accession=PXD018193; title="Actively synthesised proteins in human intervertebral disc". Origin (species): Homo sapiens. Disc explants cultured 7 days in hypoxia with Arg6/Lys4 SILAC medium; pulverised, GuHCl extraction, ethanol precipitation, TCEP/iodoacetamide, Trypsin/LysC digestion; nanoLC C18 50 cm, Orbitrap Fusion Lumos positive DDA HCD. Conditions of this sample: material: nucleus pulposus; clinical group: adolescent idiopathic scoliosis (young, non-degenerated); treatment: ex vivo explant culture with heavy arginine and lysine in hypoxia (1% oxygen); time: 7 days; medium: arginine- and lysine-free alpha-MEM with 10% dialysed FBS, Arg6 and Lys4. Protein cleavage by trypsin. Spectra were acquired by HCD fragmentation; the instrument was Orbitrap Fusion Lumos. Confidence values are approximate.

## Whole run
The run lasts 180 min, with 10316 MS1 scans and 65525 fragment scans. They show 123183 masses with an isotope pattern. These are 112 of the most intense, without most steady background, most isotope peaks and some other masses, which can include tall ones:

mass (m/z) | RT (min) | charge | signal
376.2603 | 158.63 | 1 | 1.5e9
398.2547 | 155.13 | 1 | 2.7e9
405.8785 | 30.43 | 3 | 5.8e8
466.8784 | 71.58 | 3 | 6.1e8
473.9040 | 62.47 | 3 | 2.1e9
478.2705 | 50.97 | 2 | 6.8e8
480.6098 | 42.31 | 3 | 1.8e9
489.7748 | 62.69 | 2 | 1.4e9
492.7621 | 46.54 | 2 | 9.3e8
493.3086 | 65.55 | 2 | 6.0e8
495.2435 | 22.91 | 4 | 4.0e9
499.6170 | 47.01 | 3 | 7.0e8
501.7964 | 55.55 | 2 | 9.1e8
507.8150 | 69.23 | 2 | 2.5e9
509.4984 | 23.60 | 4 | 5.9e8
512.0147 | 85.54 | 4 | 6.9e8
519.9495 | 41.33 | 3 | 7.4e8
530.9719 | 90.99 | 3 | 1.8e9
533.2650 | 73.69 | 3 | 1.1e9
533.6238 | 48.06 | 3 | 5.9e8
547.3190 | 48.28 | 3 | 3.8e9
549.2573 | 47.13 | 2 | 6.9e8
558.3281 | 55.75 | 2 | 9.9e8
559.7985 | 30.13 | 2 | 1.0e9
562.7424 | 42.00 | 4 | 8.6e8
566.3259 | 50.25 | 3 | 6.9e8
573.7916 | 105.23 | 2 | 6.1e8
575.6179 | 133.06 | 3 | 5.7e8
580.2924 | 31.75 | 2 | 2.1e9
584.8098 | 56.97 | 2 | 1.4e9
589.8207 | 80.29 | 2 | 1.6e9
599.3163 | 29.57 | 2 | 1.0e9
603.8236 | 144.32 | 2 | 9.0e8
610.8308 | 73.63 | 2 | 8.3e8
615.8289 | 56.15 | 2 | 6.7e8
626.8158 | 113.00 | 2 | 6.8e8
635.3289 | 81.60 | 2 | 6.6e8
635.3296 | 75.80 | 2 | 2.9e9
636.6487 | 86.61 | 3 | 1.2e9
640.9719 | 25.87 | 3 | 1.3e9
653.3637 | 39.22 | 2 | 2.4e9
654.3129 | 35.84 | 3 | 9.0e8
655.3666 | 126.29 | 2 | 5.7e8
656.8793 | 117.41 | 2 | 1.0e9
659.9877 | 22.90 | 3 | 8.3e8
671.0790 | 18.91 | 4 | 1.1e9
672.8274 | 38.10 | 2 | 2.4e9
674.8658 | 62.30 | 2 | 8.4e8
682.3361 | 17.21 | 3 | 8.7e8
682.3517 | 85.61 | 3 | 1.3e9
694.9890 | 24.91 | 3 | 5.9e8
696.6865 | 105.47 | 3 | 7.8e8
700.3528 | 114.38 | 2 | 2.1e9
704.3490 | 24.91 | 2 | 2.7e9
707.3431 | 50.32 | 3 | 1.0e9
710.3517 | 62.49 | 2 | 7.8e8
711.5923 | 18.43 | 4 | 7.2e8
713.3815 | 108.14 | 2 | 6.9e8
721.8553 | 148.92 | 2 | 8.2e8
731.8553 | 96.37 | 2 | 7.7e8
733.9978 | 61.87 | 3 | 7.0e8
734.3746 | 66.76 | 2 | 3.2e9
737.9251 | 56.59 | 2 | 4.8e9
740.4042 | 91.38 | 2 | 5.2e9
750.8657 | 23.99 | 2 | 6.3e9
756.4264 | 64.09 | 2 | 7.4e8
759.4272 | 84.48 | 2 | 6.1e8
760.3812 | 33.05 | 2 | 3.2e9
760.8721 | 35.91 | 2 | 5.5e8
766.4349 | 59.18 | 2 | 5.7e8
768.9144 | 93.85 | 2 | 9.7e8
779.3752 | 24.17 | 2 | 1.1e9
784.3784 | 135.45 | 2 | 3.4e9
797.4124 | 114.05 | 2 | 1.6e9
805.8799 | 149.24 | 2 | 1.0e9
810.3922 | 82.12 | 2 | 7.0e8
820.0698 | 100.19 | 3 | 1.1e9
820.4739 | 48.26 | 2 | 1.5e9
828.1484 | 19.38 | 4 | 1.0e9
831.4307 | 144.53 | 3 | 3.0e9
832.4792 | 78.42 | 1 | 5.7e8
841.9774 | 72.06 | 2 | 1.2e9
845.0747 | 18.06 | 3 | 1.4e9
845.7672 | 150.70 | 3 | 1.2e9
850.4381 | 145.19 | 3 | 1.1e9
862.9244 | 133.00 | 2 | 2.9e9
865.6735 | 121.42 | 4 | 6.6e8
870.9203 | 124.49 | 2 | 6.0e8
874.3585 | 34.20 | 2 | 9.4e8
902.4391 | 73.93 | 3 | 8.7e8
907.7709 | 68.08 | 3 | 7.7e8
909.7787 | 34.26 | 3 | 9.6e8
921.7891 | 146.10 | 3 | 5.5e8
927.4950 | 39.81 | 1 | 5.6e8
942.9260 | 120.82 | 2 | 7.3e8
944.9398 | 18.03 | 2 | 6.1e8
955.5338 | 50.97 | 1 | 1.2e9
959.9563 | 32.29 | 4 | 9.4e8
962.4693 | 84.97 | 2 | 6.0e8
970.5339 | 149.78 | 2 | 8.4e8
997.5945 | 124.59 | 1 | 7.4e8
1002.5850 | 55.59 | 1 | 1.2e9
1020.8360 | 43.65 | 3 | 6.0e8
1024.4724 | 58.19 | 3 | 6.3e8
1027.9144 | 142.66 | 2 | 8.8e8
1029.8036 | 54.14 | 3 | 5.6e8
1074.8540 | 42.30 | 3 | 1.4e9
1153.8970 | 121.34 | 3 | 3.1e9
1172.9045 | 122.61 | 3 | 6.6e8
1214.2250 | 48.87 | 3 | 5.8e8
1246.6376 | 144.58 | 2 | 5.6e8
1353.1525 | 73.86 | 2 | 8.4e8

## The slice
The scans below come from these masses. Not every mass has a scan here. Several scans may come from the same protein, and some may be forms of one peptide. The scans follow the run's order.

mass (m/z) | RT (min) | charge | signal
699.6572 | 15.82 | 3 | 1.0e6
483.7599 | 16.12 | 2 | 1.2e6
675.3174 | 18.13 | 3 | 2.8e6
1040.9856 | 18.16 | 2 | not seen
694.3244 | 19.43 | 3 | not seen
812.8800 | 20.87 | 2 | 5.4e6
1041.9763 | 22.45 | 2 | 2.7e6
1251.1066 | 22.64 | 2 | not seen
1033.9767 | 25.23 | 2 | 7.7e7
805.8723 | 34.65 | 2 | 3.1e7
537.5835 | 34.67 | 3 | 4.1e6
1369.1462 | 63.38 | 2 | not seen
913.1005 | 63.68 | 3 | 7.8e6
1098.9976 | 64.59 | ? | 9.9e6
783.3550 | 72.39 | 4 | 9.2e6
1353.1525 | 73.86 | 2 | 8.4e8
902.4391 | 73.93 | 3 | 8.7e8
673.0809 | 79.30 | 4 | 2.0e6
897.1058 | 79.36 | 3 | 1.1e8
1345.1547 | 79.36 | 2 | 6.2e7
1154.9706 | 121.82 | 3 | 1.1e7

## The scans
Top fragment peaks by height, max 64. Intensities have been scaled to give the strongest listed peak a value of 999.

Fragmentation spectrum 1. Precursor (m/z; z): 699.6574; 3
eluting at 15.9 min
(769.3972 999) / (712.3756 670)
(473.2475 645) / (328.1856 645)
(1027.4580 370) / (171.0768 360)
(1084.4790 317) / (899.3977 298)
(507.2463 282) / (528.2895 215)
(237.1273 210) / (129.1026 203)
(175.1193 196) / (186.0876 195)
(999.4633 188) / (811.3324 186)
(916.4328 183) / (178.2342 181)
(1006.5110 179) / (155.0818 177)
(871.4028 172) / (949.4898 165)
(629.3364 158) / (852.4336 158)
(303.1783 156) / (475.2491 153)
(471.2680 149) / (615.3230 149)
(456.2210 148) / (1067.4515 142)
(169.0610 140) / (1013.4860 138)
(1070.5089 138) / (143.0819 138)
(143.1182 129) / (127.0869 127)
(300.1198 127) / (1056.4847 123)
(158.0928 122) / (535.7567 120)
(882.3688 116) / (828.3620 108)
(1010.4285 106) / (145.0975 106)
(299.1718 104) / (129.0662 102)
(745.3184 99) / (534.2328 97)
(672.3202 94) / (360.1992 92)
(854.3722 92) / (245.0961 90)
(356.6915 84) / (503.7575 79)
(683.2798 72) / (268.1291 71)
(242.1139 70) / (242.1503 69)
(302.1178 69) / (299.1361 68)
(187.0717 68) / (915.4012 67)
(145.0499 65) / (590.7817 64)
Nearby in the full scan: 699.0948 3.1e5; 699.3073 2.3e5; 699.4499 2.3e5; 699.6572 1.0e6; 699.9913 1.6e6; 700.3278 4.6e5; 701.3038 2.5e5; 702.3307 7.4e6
Sequence: [+57.0215]-QGDRGEAGAQGPM[+15.9949]GPSGPAGAR
Certainty: 30%
Alternative assignments: QGDRGE[+57.0215]AGAQGPM[+15.9949]GPSGPAGAR (20%); QGD[+57.0215]RGEAGAQGPM[+15.9949]GPSGPAGAR (15%)
The site of the modification is ambiguous.
From: Collagen alpha-1(II) chain (COL2A1, P02458), if the peptide is right
Peak annotations (best match):
769.3972	y(9)+
712.3756	y(8)+
1027.4580	b(10)+
1084.4790	b(11)+
899.3977	b(9)+
507.2463	y(11)++
528.2895	y(6)+
175.1193	y(1)+
186.0876	b(1)+
999.4633	a(10)+
811.3324	b(8)-NH3+
916.4328	y(10)+
1006.5110	y(12)-CH4SO+
155.0818	int(GP)
871.4028	a(9)+
949.4898	y(11)-CH4SO+
852.4336	y(10)-CH4SO+
303.1783	y(3)+
475.2491	y(11)-CH4SO++
471.2680	y(5)+
615.3230	y(7)+
1067.4515	b(11)-NH3+
169.0610	int(GE-H2O)
1013.4860	y(11)+
1070.5089	y(12)+
127.0869	int(GP-CO)
1056.4847	a(11)+
158.0928	a(1)+
535.7567	y(12)++
882.3688	b(9)-NH3+
828.3620	b(8)+
1010.4285	b(10)-NH3+
129.0662	int(AG)
534.2328	b(11)-NH3++
245.0961	int(PM[+15.9949])
356.6915	y(8)++
503.7575	y(12)-CH4SO++
683.2798	b(6)-NH3+
242.1139	int(GPS)
302.1178	int(GPM[+15.9949])
299.1361	int(GPSG)
187.0717	int(GE)
590.7817	y(13)-H2O++

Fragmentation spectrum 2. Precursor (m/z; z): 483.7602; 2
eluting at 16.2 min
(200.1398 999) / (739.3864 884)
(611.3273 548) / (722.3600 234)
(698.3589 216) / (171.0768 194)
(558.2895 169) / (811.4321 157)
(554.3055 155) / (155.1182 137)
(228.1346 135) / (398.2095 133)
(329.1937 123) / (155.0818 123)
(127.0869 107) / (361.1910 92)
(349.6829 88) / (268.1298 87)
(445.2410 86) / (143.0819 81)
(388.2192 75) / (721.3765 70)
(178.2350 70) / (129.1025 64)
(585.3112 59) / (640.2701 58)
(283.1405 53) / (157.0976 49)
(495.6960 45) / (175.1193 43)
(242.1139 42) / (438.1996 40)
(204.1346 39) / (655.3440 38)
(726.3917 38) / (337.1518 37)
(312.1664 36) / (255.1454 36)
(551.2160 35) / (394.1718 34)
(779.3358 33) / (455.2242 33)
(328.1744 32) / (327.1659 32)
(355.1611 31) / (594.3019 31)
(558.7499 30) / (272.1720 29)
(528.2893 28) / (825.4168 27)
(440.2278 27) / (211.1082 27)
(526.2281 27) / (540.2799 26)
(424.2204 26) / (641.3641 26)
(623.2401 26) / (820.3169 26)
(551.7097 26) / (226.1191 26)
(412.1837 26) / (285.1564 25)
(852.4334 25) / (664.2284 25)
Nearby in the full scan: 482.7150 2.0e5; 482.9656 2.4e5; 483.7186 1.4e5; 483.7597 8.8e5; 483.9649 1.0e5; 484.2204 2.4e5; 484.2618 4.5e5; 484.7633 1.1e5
Sequence: [+57.0215]-GIQGPQGPR
Certainty: 65%
From: Collagen alpha-1(II) chain (COL2A1, P02458), if the peptide is right
Peak annotations:
200.1398	a(2)+
739.3864	y(7)+
611.3273	y(6)+
722.3600	y(7)-NH3+
554.3055	y(5)+
228.1346	b(2)+
329.1937	y(3)+
155.0818	int(GP)
127.0869	int(GP-CO)
283.1405	int(QGP)
175.1193	y(1)+
312.1664	y(3)-NH3+
255.1454	y(2)-NH3+
594.3019	y(6)-NH3+
272.1720	y(2)+
440.2278	y(4)-NH3+
226.1191	int(PQ)

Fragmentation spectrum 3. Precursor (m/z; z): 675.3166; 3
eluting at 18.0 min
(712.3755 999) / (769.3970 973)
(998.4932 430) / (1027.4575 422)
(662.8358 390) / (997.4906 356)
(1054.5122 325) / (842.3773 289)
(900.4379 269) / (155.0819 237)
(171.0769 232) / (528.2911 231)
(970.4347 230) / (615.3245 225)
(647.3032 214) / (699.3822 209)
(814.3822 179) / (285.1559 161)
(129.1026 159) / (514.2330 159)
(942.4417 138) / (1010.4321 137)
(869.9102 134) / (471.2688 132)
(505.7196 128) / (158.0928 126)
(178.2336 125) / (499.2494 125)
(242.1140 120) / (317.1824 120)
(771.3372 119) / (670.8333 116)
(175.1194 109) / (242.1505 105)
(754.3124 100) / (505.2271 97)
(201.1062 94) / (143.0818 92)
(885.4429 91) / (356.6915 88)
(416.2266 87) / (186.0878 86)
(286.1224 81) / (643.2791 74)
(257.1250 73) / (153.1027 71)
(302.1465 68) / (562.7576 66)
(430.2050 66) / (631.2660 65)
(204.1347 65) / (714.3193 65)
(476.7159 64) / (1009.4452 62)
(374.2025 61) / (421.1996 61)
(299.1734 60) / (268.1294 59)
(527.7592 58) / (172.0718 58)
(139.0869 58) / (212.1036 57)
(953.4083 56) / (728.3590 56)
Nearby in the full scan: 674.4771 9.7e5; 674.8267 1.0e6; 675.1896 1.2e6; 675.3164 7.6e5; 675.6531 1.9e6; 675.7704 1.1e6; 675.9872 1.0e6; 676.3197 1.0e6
Sequence: QGDRGEAGAQGPMGPSGPAGAR
Certainty: 99%
From: Collagen alpha-1(II) chain (COL2A1, P02458)
Peak annotations:
712.3755	y(8)+
769.3970	y(9)+
998.4932	y(11)+ M+1
1027.4575	b(11)+
997.4906	y(11)+
1054.5122	y(12)+
842.3773	b(9)+
900.4379	y(10)+
155.0819	int(GP)
528.2911	y(6)+
970.4347	b(10)+
615.3245	y(7)+
647.3032	y(15)-NH3++
814.3822	a(9)+
514.2330	b(5)+
942.4417	a(10)+
1010.4321	b(11)-NH3+
471.2688	y(5)+
505.7196	b(11)-NH3++
158.0928	a(2)+
499.2494	y(11)++
242.1140	int(GPS)
771.3372	b(8)+
175.1194	y(1)+
754.3124	b(8)-NH3+
505.2271	b(11)-H2O++
356.6915	y(8)++
186.0878	b(2)+
286.1224	int(GPM)
643.2791	b(6)+
257.1250	int(GAQ)
562.7576	b(12)++
714.3193	b(7)+
476.7159	b(10)-H2O++
1009.4452	b(11)-H2O+
527.7592	y(12)++
953.4083	b(10)-NH3+

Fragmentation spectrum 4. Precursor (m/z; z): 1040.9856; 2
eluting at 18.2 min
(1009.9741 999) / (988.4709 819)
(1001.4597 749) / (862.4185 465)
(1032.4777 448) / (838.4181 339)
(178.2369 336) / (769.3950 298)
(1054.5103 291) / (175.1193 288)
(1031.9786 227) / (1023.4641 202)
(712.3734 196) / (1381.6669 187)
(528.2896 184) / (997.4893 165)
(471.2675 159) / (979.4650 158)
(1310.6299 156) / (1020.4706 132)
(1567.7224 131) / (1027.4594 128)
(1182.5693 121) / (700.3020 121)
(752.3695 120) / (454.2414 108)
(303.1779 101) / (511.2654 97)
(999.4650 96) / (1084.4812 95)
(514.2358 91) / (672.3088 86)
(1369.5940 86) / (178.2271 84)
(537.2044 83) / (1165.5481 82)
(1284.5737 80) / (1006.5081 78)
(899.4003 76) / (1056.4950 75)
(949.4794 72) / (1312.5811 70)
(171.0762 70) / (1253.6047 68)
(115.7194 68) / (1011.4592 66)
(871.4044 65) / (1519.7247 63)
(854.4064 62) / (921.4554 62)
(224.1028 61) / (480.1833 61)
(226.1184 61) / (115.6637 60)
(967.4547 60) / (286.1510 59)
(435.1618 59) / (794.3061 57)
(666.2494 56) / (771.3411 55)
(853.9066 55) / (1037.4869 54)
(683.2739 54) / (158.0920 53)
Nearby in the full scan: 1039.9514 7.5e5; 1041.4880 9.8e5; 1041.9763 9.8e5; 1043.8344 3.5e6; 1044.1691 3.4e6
Relative to scan 3, the neutral mass is about 57.03 Da heavier. The peaks in common include that scan's y(1)+, y(5)+, y(6)+, y(8)+, y(9)+, y(11)+ and y(12)+. Shifted by that mass: that scan's b(6)+ to 700.3020, b(7)+ to 771.3411, b(9)+ to 899.4003, b(10)+ to 1027.4594, b(11)+ to 1084.4812.
Sequence: [+57.0215]-QGDRGEAGAQGPMGPSGPAGAR
Certainty: 55%
Alternative assignments: QGD[+57.0215]RGEAGAQGPMGPSGPAGAR (10%)
The site of the modification is ambiguous.
From: Collagen alpha-1(II) chain (COL2A1, P02458), if the peptide is right
Peak annotations (best match):
862.4185	y(19)++
1032.4777	prec-NH3++
769.3950	y(9)+
1054.5103	y(12)+
175.1193	y(1)+
1031.9786	prec-H2O++
712.3734	y(8)+
1381.6669	y(16)+
528.2896	y(6)+
997.4893	y(11)+
471.2675	y(5)+
1310.6299	y(15)+
1567.7224	y(18)+
1027.4594	b(10)+
1182.5693	y(13)+
700.3020	b(6)+
752.3695	y(9)-NH3+
454.2414	y(5)-NH3+
303.1779	y(3)+
511.2654	y(6)-NH3+
999.4650	a(10)+
1084.4812	b(11)+
514.2358	b(4)+
672.3088	a(6)+
1369.5940	b(14)+
1165.5481	y(13)-NH3+
1284.5737	a(13)+
899.4003	b(9)+
1312.5811	b(13)+
1253.6047	y(14)+
871.4044	a(9)+
854.4064	y(19)-NH3++ M+1
226.1184	int(GPA)
286.1510	y(3)-NH3+
771.3411	b(7)+
853.9066	y(19)-NH3++
1037.4869	y(12)-NH3+
683.2739	b(6)-NH3+
158.0920	a(1)+

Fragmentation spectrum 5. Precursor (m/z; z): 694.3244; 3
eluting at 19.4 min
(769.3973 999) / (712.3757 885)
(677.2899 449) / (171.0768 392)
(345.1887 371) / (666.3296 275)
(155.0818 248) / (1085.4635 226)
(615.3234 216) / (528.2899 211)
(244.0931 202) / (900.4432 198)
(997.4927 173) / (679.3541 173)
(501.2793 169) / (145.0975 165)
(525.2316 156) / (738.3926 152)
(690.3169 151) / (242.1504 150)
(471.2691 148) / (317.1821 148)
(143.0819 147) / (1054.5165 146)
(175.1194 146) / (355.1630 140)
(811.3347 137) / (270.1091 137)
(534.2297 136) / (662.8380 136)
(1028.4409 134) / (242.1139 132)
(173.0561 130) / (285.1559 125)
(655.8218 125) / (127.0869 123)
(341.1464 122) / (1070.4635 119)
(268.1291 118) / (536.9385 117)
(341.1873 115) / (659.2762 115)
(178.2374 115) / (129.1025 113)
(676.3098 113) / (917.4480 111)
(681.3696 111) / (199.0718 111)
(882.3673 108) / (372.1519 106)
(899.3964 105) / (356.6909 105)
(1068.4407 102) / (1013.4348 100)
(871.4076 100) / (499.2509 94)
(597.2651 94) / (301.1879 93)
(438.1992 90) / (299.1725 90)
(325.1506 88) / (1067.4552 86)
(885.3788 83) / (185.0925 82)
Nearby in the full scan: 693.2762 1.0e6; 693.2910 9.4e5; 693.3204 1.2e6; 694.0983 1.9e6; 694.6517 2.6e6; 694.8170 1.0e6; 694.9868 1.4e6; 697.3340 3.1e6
Sequence: [+57.0215]-QGDRGEAGAQGPMGPSGPAGAR
Certainty: 25%
Alternative assignments: QGDRGE[+57.0215]AGAQGPMGPSGPAGAR (25%); QGD[+57.0215]RGEAGAQGPMGPSGPAGAR (20%)
The site of the modification is ambiguous.
From: Collagen alpha-1(II) chain (COL2A1, P02458), if the peptide is right
Peak annotations (best match):
769.3973	y(9)+
712.3757	y(8)+
615.3234	y(7)+
528.2899	y(6)+
900.4432	y(10)+
997.4927	y(11)+
471.2691	y(5)+
1054.5165	y(12)+
175.1194	y(1)+
811.3347	b(8)-NH3+
534.2297	b(11)-NH3++
242.1139	int(GPS)
655.8218	y(15)++
882.3673	b(9)-NH3+
899.3964	b(9)+
356.6909	y(8)++
871.4076	a(9)+
499.2509	y(11)++
1067.4552	b(11)-NH3+

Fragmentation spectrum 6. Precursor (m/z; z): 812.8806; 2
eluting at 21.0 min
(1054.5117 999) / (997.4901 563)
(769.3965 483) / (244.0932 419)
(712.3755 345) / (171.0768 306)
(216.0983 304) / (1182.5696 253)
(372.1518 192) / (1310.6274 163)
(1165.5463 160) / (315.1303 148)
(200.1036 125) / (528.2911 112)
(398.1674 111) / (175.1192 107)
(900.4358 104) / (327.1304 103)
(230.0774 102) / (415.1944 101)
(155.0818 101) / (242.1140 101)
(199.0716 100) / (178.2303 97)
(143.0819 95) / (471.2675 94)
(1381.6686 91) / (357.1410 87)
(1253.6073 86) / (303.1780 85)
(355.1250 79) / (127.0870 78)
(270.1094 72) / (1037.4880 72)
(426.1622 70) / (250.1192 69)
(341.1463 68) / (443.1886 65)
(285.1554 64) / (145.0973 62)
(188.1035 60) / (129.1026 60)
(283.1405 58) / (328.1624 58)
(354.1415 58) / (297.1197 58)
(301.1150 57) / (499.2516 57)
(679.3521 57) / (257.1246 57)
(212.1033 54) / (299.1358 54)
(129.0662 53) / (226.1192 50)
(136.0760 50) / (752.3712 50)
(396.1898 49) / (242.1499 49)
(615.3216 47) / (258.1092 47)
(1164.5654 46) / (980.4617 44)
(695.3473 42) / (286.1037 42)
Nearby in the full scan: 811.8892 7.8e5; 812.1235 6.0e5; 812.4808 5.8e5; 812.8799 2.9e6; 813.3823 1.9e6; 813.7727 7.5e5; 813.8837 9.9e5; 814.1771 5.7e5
Sequence: [+57.0215]-GEAGAQGPMGPSGPAGAR
Certainty: 45%
Alternative assignments: GE[+57.0215]AGAQGPMGPSGPAGAR (20%)
The site of the modification is ambiguous.
From: Collagen alpha-1(II) chain (COL2A1, P02458), if the peptide is right
Peak annotations (best match):
1054.5117	y(12)+
997.4901	y(11)+
769.3965	y(9)+
244.0932	b(2)+
712.3755	y(8)+
216.0983	a(2)+
1182.5696	y(13)+
372.1518	b(4)+
1310.6274	y(15)+
1165.5463	y(13)-NH3+
315.1303	b(3)+
200.1036	int(AQ)
528.2911	y(6)+
175.1192	y(1)+
900.4358	y(10)+
415.1944	a(5)+
155.0818	int(GP)
242.1140	int(GPS)
471.2675	y(5)+
1381.6686	y(16)+
1253.6073	y(14)+
303.1780	y(3)+
127.0870	int(GP-CO)
1037.4880	y(12)-NH3+
443.1886	b(5)+
283.1405	int(QGP)
328.1624	int(AGAQ)
354.1415	b(4)-H2O+
297.1197	b(3)-H2O+
499.2516	y(11)++
257.1246	int(GAQ)
299.1358	int(GPSG)
129.0662	int(AG)
226.1192	int(GPA)
752.3712	y(9)-NH3+
615.3216	y(7)+
258.1092	int(EAG)
1164.5654	y(13)-H2O+
980.4617	y(11)-NH3+
695.3473	y(8)-NH3+

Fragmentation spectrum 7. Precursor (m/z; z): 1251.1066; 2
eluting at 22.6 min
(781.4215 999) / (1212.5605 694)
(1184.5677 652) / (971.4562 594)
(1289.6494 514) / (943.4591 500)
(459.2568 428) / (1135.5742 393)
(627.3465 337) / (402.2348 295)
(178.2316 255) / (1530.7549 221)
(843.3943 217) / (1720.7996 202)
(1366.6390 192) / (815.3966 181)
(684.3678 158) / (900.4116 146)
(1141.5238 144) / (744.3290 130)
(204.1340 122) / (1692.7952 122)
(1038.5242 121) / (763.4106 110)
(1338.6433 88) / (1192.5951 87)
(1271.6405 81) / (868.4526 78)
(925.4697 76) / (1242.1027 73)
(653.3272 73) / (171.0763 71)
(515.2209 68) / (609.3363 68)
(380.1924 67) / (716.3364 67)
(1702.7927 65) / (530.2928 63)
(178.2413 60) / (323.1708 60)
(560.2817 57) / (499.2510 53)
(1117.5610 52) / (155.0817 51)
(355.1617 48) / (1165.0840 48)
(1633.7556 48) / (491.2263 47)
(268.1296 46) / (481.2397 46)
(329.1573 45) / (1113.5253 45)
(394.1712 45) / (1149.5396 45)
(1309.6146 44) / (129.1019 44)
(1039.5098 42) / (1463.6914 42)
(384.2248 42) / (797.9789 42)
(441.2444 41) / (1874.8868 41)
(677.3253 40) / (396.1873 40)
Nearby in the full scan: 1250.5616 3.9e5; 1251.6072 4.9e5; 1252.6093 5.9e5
Sequence: GDRGETGAVGAP[+15.9949]GAPGPP[+15.9949]GSPGPAGPTGK
Certainty: 75%
From: Collagen alpha-1(II) chain (COL2A1, P02458), if the peptide is right
Peak annotations:
781.4215	y(9)+
1212.5605	b(14)+
1184.5677	a(14)+
971.4562	b(11)+
1289.6494	y(15)+
943.4591	a(11)+
459.2568	y(5)+
1135.5742	y(13)+
627.3465	y(7)+
402.2348	y(4)+
1530.7549	y(18)+
843.3943	b(9)+
1720.7996	b(20)+
1366.6390	b(16)+
815.3966	a(9)+
684.3678	y(8)+
900.4116	b(10)+
1141.5238	b(13)+
744.3290	b(8)+
204.1340	y(2)+
1692.7952	a(20)+
1038.5242	y(12)+
763.4106	y(9)-H2O+
1338.6433	a(16)+
1192.5951	y(14)+
1271.6405	y(15)-H2O+
868.4526	y(10)+
925.4697	y(11)+
1242.1027	prec-H2O++
171.0763	int(P[+15.9949]G)
515.2209	b(5)+
609.3363	y(7)-H2O+
380.1924	int(PGPAG)
716.3364	a(8)+
1702.7927	b(20)-H2O+
530.2928	y(6)+
323.1708	int(APGP)
1117.5610	y(13)-H2O+
155.0817	int(PG)
355.1617	int(PP[+15.9949]GS)
1165.0840	y(27)++
1633.7556	b(19)+
268.1296	int(GPP[+15.9949])
481.2397	int(PAGPTG)
329.1573	b(3)+
1113.5253	a(13)+
1149.5396	b(27)++
1309.6146	b(15)+
129.1019	y(1)-H2O+
1463.6914	b(17)+
384.2248	y(4)-H2O+
441.2444	y(5)-H2O+
396.1873	int(P[+15.9949]GAPG)

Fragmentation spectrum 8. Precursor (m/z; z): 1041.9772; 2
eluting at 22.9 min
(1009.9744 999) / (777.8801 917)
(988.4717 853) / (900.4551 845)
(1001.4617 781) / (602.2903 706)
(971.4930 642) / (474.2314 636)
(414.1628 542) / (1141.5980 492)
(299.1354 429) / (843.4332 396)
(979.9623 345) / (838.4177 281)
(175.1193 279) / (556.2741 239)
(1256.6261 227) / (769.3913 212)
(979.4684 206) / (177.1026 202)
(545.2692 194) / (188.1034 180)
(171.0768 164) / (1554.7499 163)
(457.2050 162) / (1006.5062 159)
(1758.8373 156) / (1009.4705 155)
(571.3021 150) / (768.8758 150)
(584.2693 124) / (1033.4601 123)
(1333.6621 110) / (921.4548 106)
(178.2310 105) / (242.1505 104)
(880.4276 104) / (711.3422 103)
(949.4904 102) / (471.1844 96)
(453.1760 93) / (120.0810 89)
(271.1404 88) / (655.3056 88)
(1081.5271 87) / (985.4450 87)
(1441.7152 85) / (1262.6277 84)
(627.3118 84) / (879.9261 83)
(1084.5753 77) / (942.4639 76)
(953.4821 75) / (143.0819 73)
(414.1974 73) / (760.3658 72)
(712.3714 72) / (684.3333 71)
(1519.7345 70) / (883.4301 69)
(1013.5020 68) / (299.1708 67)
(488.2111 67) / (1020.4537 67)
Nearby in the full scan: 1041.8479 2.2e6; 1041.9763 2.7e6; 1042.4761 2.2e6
Sequence: no reliable match

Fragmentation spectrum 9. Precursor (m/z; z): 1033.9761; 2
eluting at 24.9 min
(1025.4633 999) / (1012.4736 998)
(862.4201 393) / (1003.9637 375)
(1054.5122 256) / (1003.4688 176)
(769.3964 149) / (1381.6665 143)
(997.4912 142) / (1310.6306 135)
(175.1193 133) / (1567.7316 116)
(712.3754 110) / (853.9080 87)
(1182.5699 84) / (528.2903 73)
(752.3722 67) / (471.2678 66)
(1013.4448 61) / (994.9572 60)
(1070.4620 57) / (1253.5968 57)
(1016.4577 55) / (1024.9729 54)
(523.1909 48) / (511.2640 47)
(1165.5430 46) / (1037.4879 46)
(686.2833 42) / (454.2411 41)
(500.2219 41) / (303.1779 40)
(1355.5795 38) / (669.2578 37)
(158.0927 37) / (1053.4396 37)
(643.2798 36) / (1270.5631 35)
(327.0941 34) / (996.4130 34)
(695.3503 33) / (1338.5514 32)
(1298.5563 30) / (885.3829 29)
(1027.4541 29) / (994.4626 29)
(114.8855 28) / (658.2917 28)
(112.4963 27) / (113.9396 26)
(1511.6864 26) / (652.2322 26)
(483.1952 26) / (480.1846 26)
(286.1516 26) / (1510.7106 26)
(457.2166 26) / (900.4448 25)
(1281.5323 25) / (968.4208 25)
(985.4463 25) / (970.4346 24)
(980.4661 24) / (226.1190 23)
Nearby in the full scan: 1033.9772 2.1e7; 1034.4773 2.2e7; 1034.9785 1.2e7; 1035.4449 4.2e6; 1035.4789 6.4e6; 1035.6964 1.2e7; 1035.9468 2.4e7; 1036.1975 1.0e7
Sequence: unknown

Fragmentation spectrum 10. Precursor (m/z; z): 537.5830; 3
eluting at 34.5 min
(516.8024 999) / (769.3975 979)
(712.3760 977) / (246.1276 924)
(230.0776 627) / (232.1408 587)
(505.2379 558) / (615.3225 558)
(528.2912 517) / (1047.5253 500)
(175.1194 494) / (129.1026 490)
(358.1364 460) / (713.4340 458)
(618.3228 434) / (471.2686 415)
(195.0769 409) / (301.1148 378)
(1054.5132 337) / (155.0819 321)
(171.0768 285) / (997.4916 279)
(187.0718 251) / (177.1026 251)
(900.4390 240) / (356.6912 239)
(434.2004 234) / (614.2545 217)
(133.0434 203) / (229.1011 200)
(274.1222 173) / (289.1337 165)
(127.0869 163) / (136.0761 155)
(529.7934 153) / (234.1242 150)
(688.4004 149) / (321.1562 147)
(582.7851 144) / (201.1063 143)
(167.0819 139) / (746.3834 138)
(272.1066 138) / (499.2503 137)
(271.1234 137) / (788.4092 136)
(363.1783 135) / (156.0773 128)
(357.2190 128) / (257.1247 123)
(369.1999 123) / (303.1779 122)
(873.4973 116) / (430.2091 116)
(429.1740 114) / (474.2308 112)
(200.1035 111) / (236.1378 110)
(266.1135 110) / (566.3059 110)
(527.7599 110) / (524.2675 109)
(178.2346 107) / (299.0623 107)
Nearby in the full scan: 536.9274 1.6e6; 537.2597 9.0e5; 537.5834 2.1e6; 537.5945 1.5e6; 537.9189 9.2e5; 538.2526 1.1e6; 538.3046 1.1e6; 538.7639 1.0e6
Against scan 3, the neutral mass is about 413.20 Da lighter. Shared peaks include that scan's y(8)+, y(8)++, y(9)+, y(10)+, y(11)+, y(11)++, y(12)+ and y(12)++. Shifted by that mass: scan 3's b(6)+ to 230.0776 (b(2)+ here), b(7)+ to 301.1148 (b(3)+ here), b(8)+ to 358.1364 (b(4)+ here), b(9)+ to 429.1740 (b(5)+ here), b(11)+ to 614.2545 (b(7)+ here).
Sequence: [+43.0058]-GEAGAQGPMGPSGPAGAR
Certainty: 85%
From: Collagen alpha-1(II) chain (COL2A1, P02458)
Peak annotations:
769.3975	y(9)+
712.3760	y(8)+
230.0776	b(2)+
615.3225	y(7)+
528.2912	y(6)+
175.1194	y(1)+
358.1364	b(4)+
471.2686	y(5)+
301.1148	b(3)+
1054.5132	y(12)+
155.0819	int(GP)
997.4916	y(11)+
900.4390	y(10)+
356.6912	y(8)++
614.2545	b(7)+
229.1011	int(PM)
127.0869	int(GP-CO)
582.7851	y(13)-H2O++
201.1063	int(PM-CO)
499.2503	y(11)++
257.1247	int(GAQ)
303.1779	y(3)+
429.1740	b(5)+
200.1035	int(AQ)
236.1378	y(5)++
527.7599	y(12)++

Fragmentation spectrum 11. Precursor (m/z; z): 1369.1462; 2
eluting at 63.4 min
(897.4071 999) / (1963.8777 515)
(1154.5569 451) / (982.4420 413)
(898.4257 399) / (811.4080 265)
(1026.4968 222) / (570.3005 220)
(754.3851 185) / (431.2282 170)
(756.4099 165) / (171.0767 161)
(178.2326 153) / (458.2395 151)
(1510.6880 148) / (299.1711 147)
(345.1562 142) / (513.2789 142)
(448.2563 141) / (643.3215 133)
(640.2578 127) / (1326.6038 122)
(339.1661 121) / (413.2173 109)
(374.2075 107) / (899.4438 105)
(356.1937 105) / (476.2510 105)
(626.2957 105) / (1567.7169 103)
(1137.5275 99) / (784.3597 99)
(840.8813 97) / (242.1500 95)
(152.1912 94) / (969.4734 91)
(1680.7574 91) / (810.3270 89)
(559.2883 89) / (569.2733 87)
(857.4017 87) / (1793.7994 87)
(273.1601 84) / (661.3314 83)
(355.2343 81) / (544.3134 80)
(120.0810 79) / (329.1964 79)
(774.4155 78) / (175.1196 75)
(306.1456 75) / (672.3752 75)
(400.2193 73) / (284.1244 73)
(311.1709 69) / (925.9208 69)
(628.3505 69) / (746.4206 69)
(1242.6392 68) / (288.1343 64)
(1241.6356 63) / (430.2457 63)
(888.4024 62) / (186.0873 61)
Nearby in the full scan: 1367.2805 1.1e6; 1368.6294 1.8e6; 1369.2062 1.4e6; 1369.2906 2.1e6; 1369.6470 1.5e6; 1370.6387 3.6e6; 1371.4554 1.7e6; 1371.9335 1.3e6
Sequence: GFTGLQGLP[+15.9949]GP[+15.9949]P[+15.9949]GPSGDQGASGP[+15.9949]AGPSGPR
Certainty: 75%
From: Collagen alpha-1(II) chain (COL2A1, P02458), if the peptide is right
Peak annotations:
897.4071	y(20)++
1963.8777	y(22)+
1154.5569	y(13)+
982.4420	y(22)++
811.4080	y(9)+
1026.4968	y(12)+
570.3005	y(6)+
754.3851	y(8)+
756.4099	b(8)-H2O+
171.0767	int(P[+15.9949]G)
458.2395	b(5)-H2O+
1510.6880	y(17)+
299.1711	int(GLQ)
345.1562	b(4)-H2O+
513.2789	y(5)+
448.2563	a(5)+
643.3215	b(7)-H2O+
1326.6038	y(15)+
339.1661	int(P[+15.9949]AGP)
356.1937	int(GLQG)
476.2510	b(5)+
1567.7169	y(18)+
1137.5275	y(13)-NH3+
784.3597	y(18)++
840.8813	y(19)++
242.1500	int(LQ)
969.4734	y(11)+
1680.7574	y(19)+
1793.7994	y(20)+
661.3314	b(7)+
120.0810	Imm-F
329.1964	y(3)+
774.4155	b(8)+
175.1196	y(1)+
306.1456	b(3)+
400.2193	int(TGLQ)
284.1244	int(P[+15.9949]GP[+15.9949])
925.9208	y(21)++
746.4206	a(8)+
288.1343	b(3)-H2O+
888.4024	y(20)-H2O++
186.0873	int(QG)

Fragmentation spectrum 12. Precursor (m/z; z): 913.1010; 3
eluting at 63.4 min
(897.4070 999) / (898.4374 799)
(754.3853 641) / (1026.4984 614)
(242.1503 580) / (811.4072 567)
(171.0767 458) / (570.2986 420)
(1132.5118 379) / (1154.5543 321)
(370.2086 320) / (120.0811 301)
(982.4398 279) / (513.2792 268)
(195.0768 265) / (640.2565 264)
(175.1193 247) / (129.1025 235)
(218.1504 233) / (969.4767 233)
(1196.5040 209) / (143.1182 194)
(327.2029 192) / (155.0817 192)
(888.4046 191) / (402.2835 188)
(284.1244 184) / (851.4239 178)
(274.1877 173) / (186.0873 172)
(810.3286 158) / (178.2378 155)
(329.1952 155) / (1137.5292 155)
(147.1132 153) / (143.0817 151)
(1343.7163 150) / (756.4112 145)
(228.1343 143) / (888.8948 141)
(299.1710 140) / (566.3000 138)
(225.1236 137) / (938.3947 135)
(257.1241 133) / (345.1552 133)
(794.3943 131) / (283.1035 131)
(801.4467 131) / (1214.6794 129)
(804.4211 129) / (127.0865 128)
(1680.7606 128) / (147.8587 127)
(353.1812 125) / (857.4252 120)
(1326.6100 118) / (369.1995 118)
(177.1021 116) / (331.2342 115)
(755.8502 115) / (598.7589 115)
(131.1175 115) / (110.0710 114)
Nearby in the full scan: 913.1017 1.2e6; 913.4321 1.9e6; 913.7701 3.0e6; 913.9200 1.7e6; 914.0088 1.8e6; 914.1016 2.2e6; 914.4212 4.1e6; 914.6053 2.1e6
Sequence: GFTGLQGLP[+15.9949]GP[+15.9949]P[+15.9949]GPSGDQGASGP[+15.9949]AGPSGPR
Certainty: 70%
From: Collagen alpha-1(II) chain (COL2A1, P02458), if the peptide is right
Peak annotations:
897.4070	y(20)++
898.4374	y(10)+
754.3853	y(8)+
1026.4984	y(12)+
242.1503	int(LQ)
811.4072	y(9)+
171.0767	int(P[+15.9949]G)
570.2986	y(6)+
1154.5543	y(13)+
120.0811	Imm-F
982.4398	y(22)++
513.2792	y(5)+
175.1193	y(1)+
969.4767	y(11)+
155.0817	int(GP)
888.4046	y(20)-H2O++
284.1244	int(P[+15.9949]GP[+15.9949])
186.0873	int(QG)
329.1952	y(3)+
1137.5292	y(13)-NH3+
143.0817	int(P[+15.9949]G-CO)
756.4112	b(8)-H2O+
888.8948	y(20)-NH3++
299.1710	int(GLQ)
257.1241	int(QGA)
345.1552	b(4)-H2O+
127.0865	int(GP-CO)
1680.7606	y(19)+
1326.6100	y(15)+
177.1021	a(2)+
755.8502	y(17)++

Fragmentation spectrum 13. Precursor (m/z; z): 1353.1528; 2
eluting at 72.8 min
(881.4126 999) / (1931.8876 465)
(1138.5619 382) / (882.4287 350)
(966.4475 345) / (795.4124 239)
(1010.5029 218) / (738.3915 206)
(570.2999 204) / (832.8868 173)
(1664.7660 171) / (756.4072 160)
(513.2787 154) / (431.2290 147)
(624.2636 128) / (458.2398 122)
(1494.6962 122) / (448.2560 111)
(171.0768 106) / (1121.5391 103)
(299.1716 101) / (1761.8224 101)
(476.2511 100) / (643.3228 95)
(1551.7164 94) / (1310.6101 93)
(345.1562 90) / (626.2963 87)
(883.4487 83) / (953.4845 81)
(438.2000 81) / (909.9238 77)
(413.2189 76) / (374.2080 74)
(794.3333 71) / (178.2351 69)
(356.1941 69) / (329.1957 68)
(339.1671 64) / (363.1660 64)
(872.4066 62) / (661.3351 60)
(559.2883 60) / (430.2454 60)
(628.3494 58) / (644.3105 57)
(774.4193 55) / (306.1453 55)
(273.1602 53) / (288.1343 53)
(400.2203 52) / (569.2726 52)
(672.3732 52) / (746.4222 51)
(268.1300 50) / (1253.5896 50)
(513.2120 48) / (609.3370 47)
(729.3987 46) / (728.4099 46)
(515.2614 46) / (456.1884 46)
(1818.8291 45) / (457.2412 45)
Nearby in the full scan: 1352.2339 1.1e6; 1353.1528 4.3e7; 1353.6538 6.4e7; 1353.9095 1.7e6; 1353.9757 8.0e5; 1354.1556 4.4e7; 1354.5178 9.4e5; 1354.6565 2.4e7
Sequence: GFTGLQGLP[+15.9949]GPP[+15.9949]GPSGDQGASGPAGPSGPR
Certainty: 90%
From: Collagen alpha-1(II) chain (COL2A1, P02458)
Peak annotations:
881.4126	y(20)++
1931.8876	y(22)+
1138.5619	y(13)+
966.4475	y(22)++
795.4124	y(9)+
1010.5029	y(12)+
738.3915	y(8)+
570.2999	y(6)+
832.8868	y(19)++
1664.7660	y(19)+
756.4072	b(8)-H2O+
513.2787	y(5)+
458.2398	b(5)-H2O+
1494.6962	y(17)+
448.2560	a(5)+
171.0768	int(P[+15.9949]G)
1121.5391	y(13)-NH3+
299.1716	int(GLQ)
1761.8224	y(20)+
476.2511	b(5)+
643.3228	b(7)-H2O+
1551.7164	y(18)+
1310.6101	y(15)+
345.1562	b(4)-H2O+
953.4845	y(11)+
438.2000	int(P[+15.9949]GPP[+15.9949]G)
909.9238	y(21)++
356.1941	int(GLQG)
329.1957	y(3)+
339.1671	int(PSGP)
363.1660	b(4)+
872.4066	y(20)-H2O++
661.3351	b(7)+
644.3105	b(7)-NH3+
774.4193	b(8)+
306.1453	b(3)+
288.1343	b(3)-H2O+
400.2203	int(TGLQ)
746.4222	a(8)+
268.1300	int(P[+15.9949]GP)
1253.5896	y(14)+
1818.8291	y(21)+

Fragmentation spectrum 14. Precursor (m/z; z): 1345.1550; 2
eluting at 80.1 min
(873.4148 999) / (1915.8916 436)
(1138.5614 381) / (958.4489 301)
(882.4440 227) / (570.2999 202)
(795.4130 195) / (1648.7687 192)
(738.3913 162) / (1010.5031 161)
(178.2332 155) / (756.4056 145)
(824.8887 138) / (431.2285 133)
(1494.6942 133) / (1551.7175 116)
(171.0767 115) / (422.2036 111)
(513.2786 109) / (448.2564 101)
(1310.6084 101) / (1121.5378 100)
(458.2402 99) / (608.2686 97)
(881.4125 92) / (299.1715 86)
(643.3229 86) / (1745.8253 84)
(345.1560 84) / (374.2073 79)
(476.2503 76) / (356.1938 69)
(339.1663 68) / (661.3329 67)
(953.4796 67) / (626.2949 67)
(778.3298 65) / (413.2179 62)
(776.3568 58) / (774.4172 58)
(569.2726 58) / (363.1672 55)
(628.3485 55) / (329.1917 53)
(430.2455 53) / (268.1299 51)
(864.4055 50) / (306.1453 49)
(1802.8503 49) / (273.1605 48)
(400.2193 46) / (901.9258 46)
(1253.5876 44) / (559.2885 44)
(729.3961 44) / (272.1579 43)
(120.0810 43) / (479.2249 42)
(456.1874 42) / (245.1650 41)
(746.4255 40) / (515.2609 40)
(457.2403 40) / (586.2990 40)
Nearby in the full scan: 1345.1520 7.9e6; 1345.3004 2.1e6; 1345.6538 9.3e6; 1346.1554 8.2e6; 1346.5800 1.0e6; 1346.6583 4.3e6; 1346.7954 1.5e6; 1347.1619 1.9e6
Against scan 13, the neutral mass is about 16.00 Da lighter. Recurring here: that scan's y(8)+, y(9)+, y(11)+, y(12)+, y(13)+, y(14)+, y(15)+ and y(17)+. Moved by the same mass, divided by the ion's charge: that scan's y(19)+ to 1648.7687, y(19)++ to 824.8887, y(20)+ to 1745.8253, y(20)++ to 873.4148, y(21)+ to 1802.8503.
Sequence: GFTGLQGLP[+15.9949]GPPGPSGDQGASGPAGPSGPR
Certainty: 90%
From: Collagen alpha-1(II) chain (COL2A1, P02458)
Peak annotations:
873.4148	y(20)++
1915.8916	y(22)+
1138.5614	y(13)+
958.4489	y(22)++
882.4440	y(10)+
570.2999	y(6)+
795.4130	y(9)+
1648.7687	y(19)+
738.3913	y(8)+
1010.5031	y(12)+
756.4056	b(8)-H2O+
824.8887	y(19)++
1494.6942	y(17)+
171.0767	int(P[+15.9949]G)
422.2036	int(P[+15.9949]GPPG)
513.2786	y(5)+
448.2564	a(5)+
1310.6084	y(15)+
1121.5378	y(13)-NH3+
458.2402	b(5)-H2O+
299.1715	int(GLQ)
643.3229	b(7)-H2O+
1745.8253	y(20)+
345.1560	b(4)-H2O+
476.2503	b(5)+
356.1938	int(GLQG)
339.1663	int(PGPS)
661.3329	b(7)+
953.4796	y(11)+
776.3568	y(18)++
774.4172	b(8)+
363.1672	b(4)+
329.1917	y(3)+
268.1299	int(P[+15.9949]GP)
864.4055	y(20)-H2O++
306.1453	b(3)+
1802.8503	y(21)+
400.2193	int(TGLQ)
901.9258	y(21)++
1253.5876	y(14)+
120.0810	Imm-F
746.4255	a(8)+
586.2990	b(6)-H2O+

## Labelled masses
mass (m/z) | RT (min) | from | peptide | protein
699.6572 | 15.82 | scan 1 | [+57.0215]-QGDRGEAGAQGPM[+15.9949]GPSGPAGAR (only a guess) | COL2A1, if the peptide is right
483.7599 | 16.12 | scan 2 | [+57.0215]-GIQGPQGPR (uncertain) | COL2A1, if the peptide is right
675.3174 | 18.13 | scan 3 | QGDRGEAGAQGPMGPSGPAGAR | COL2A1
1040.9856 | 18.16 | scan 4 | [+57.0215]-QGDRGEAGAQGPMGPSGPAGAR (uncertain) | COL2A1, if the peptide is right
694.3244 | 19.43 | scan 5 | [+57.0215]-QGDRGEAGAQGPMGPSGPAGAR (only a guess) | COL2A1, if the peptide is right
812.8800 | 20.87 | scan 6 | [+57.0215]-GEAGAQGPMGPSGPAGAR (only a guess) | COL2A1, if the peptide is right
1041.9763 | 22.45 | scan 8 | unassigned | -
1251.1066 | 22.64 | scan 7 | GDRGETGAVGAP[+15.9949]GAPGPP[+15.9949]GSPGPAGPTGK (uncertain) | COL2A1, if the peptide is right
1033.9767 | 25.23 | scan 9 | unassigned | -
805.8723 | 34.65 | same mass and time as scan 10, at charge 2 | [+43.0058]-GEAGAQGPMGPSGPAGAR | COL2A1
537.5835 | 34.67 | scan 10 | [+43.0058]-GEAGAQGPMGPSGPAGAR | COL2A1
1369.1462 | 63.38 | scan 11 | GFTGLQGLP[+15.9949]GP[+15.9949]P[+15.9949]GPSGDQGASGP[+15.9949]AGPSGPR (uncertain) | COL2A1, if the peptide is right
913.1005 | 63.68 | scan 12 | GFTGLQGLP[+15.9949]GP[+15.9949]P[+15.9949]GPSGDQGASGP[+15.9949]AGPSGPR (uncertain) | COL2A1, if the peptide is right
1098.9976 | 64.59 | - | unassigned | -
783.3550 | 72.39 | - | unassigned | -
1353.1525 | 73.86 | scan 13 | GFTGLQGLP[+15.9949]GPP[+15.9949]GPSGDQGASGPAGPSGPR | COL2A1
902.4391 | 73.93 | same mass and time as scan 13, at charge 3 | GFTGLQGLP[+15.9949]GPP[+15.9949]GPSGDQGASGPAGPSGPR | COL2A1
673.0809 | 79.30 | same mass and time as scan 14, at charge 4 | GFTGLQGLP[+15.9949]GPPGPSGDQGASGPAGPSGPR | COL2A1
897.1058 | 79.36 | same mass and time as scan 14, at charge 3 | GFTGLQGLP[+15.9949]GPPGPSGDQGASGPAGPSGPR | COL2A1
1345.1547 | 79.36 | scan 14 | GFTGLQGLP[+15.9949]GPPGPSGDQGASGPAGPSGPR | COL2A1
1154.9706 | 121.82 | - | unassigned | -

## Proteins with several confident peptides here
- Scans 3, 10, 13 and 14: 3 peptides of Collagen alpha-1(II) chain (COL2A1, P02458). These scans cover residues 1085-1106 and 1134-1163 of its 1487 residues. Scans 1, 2, 4, 5, 6, 7, 11 and 12 may belong here too.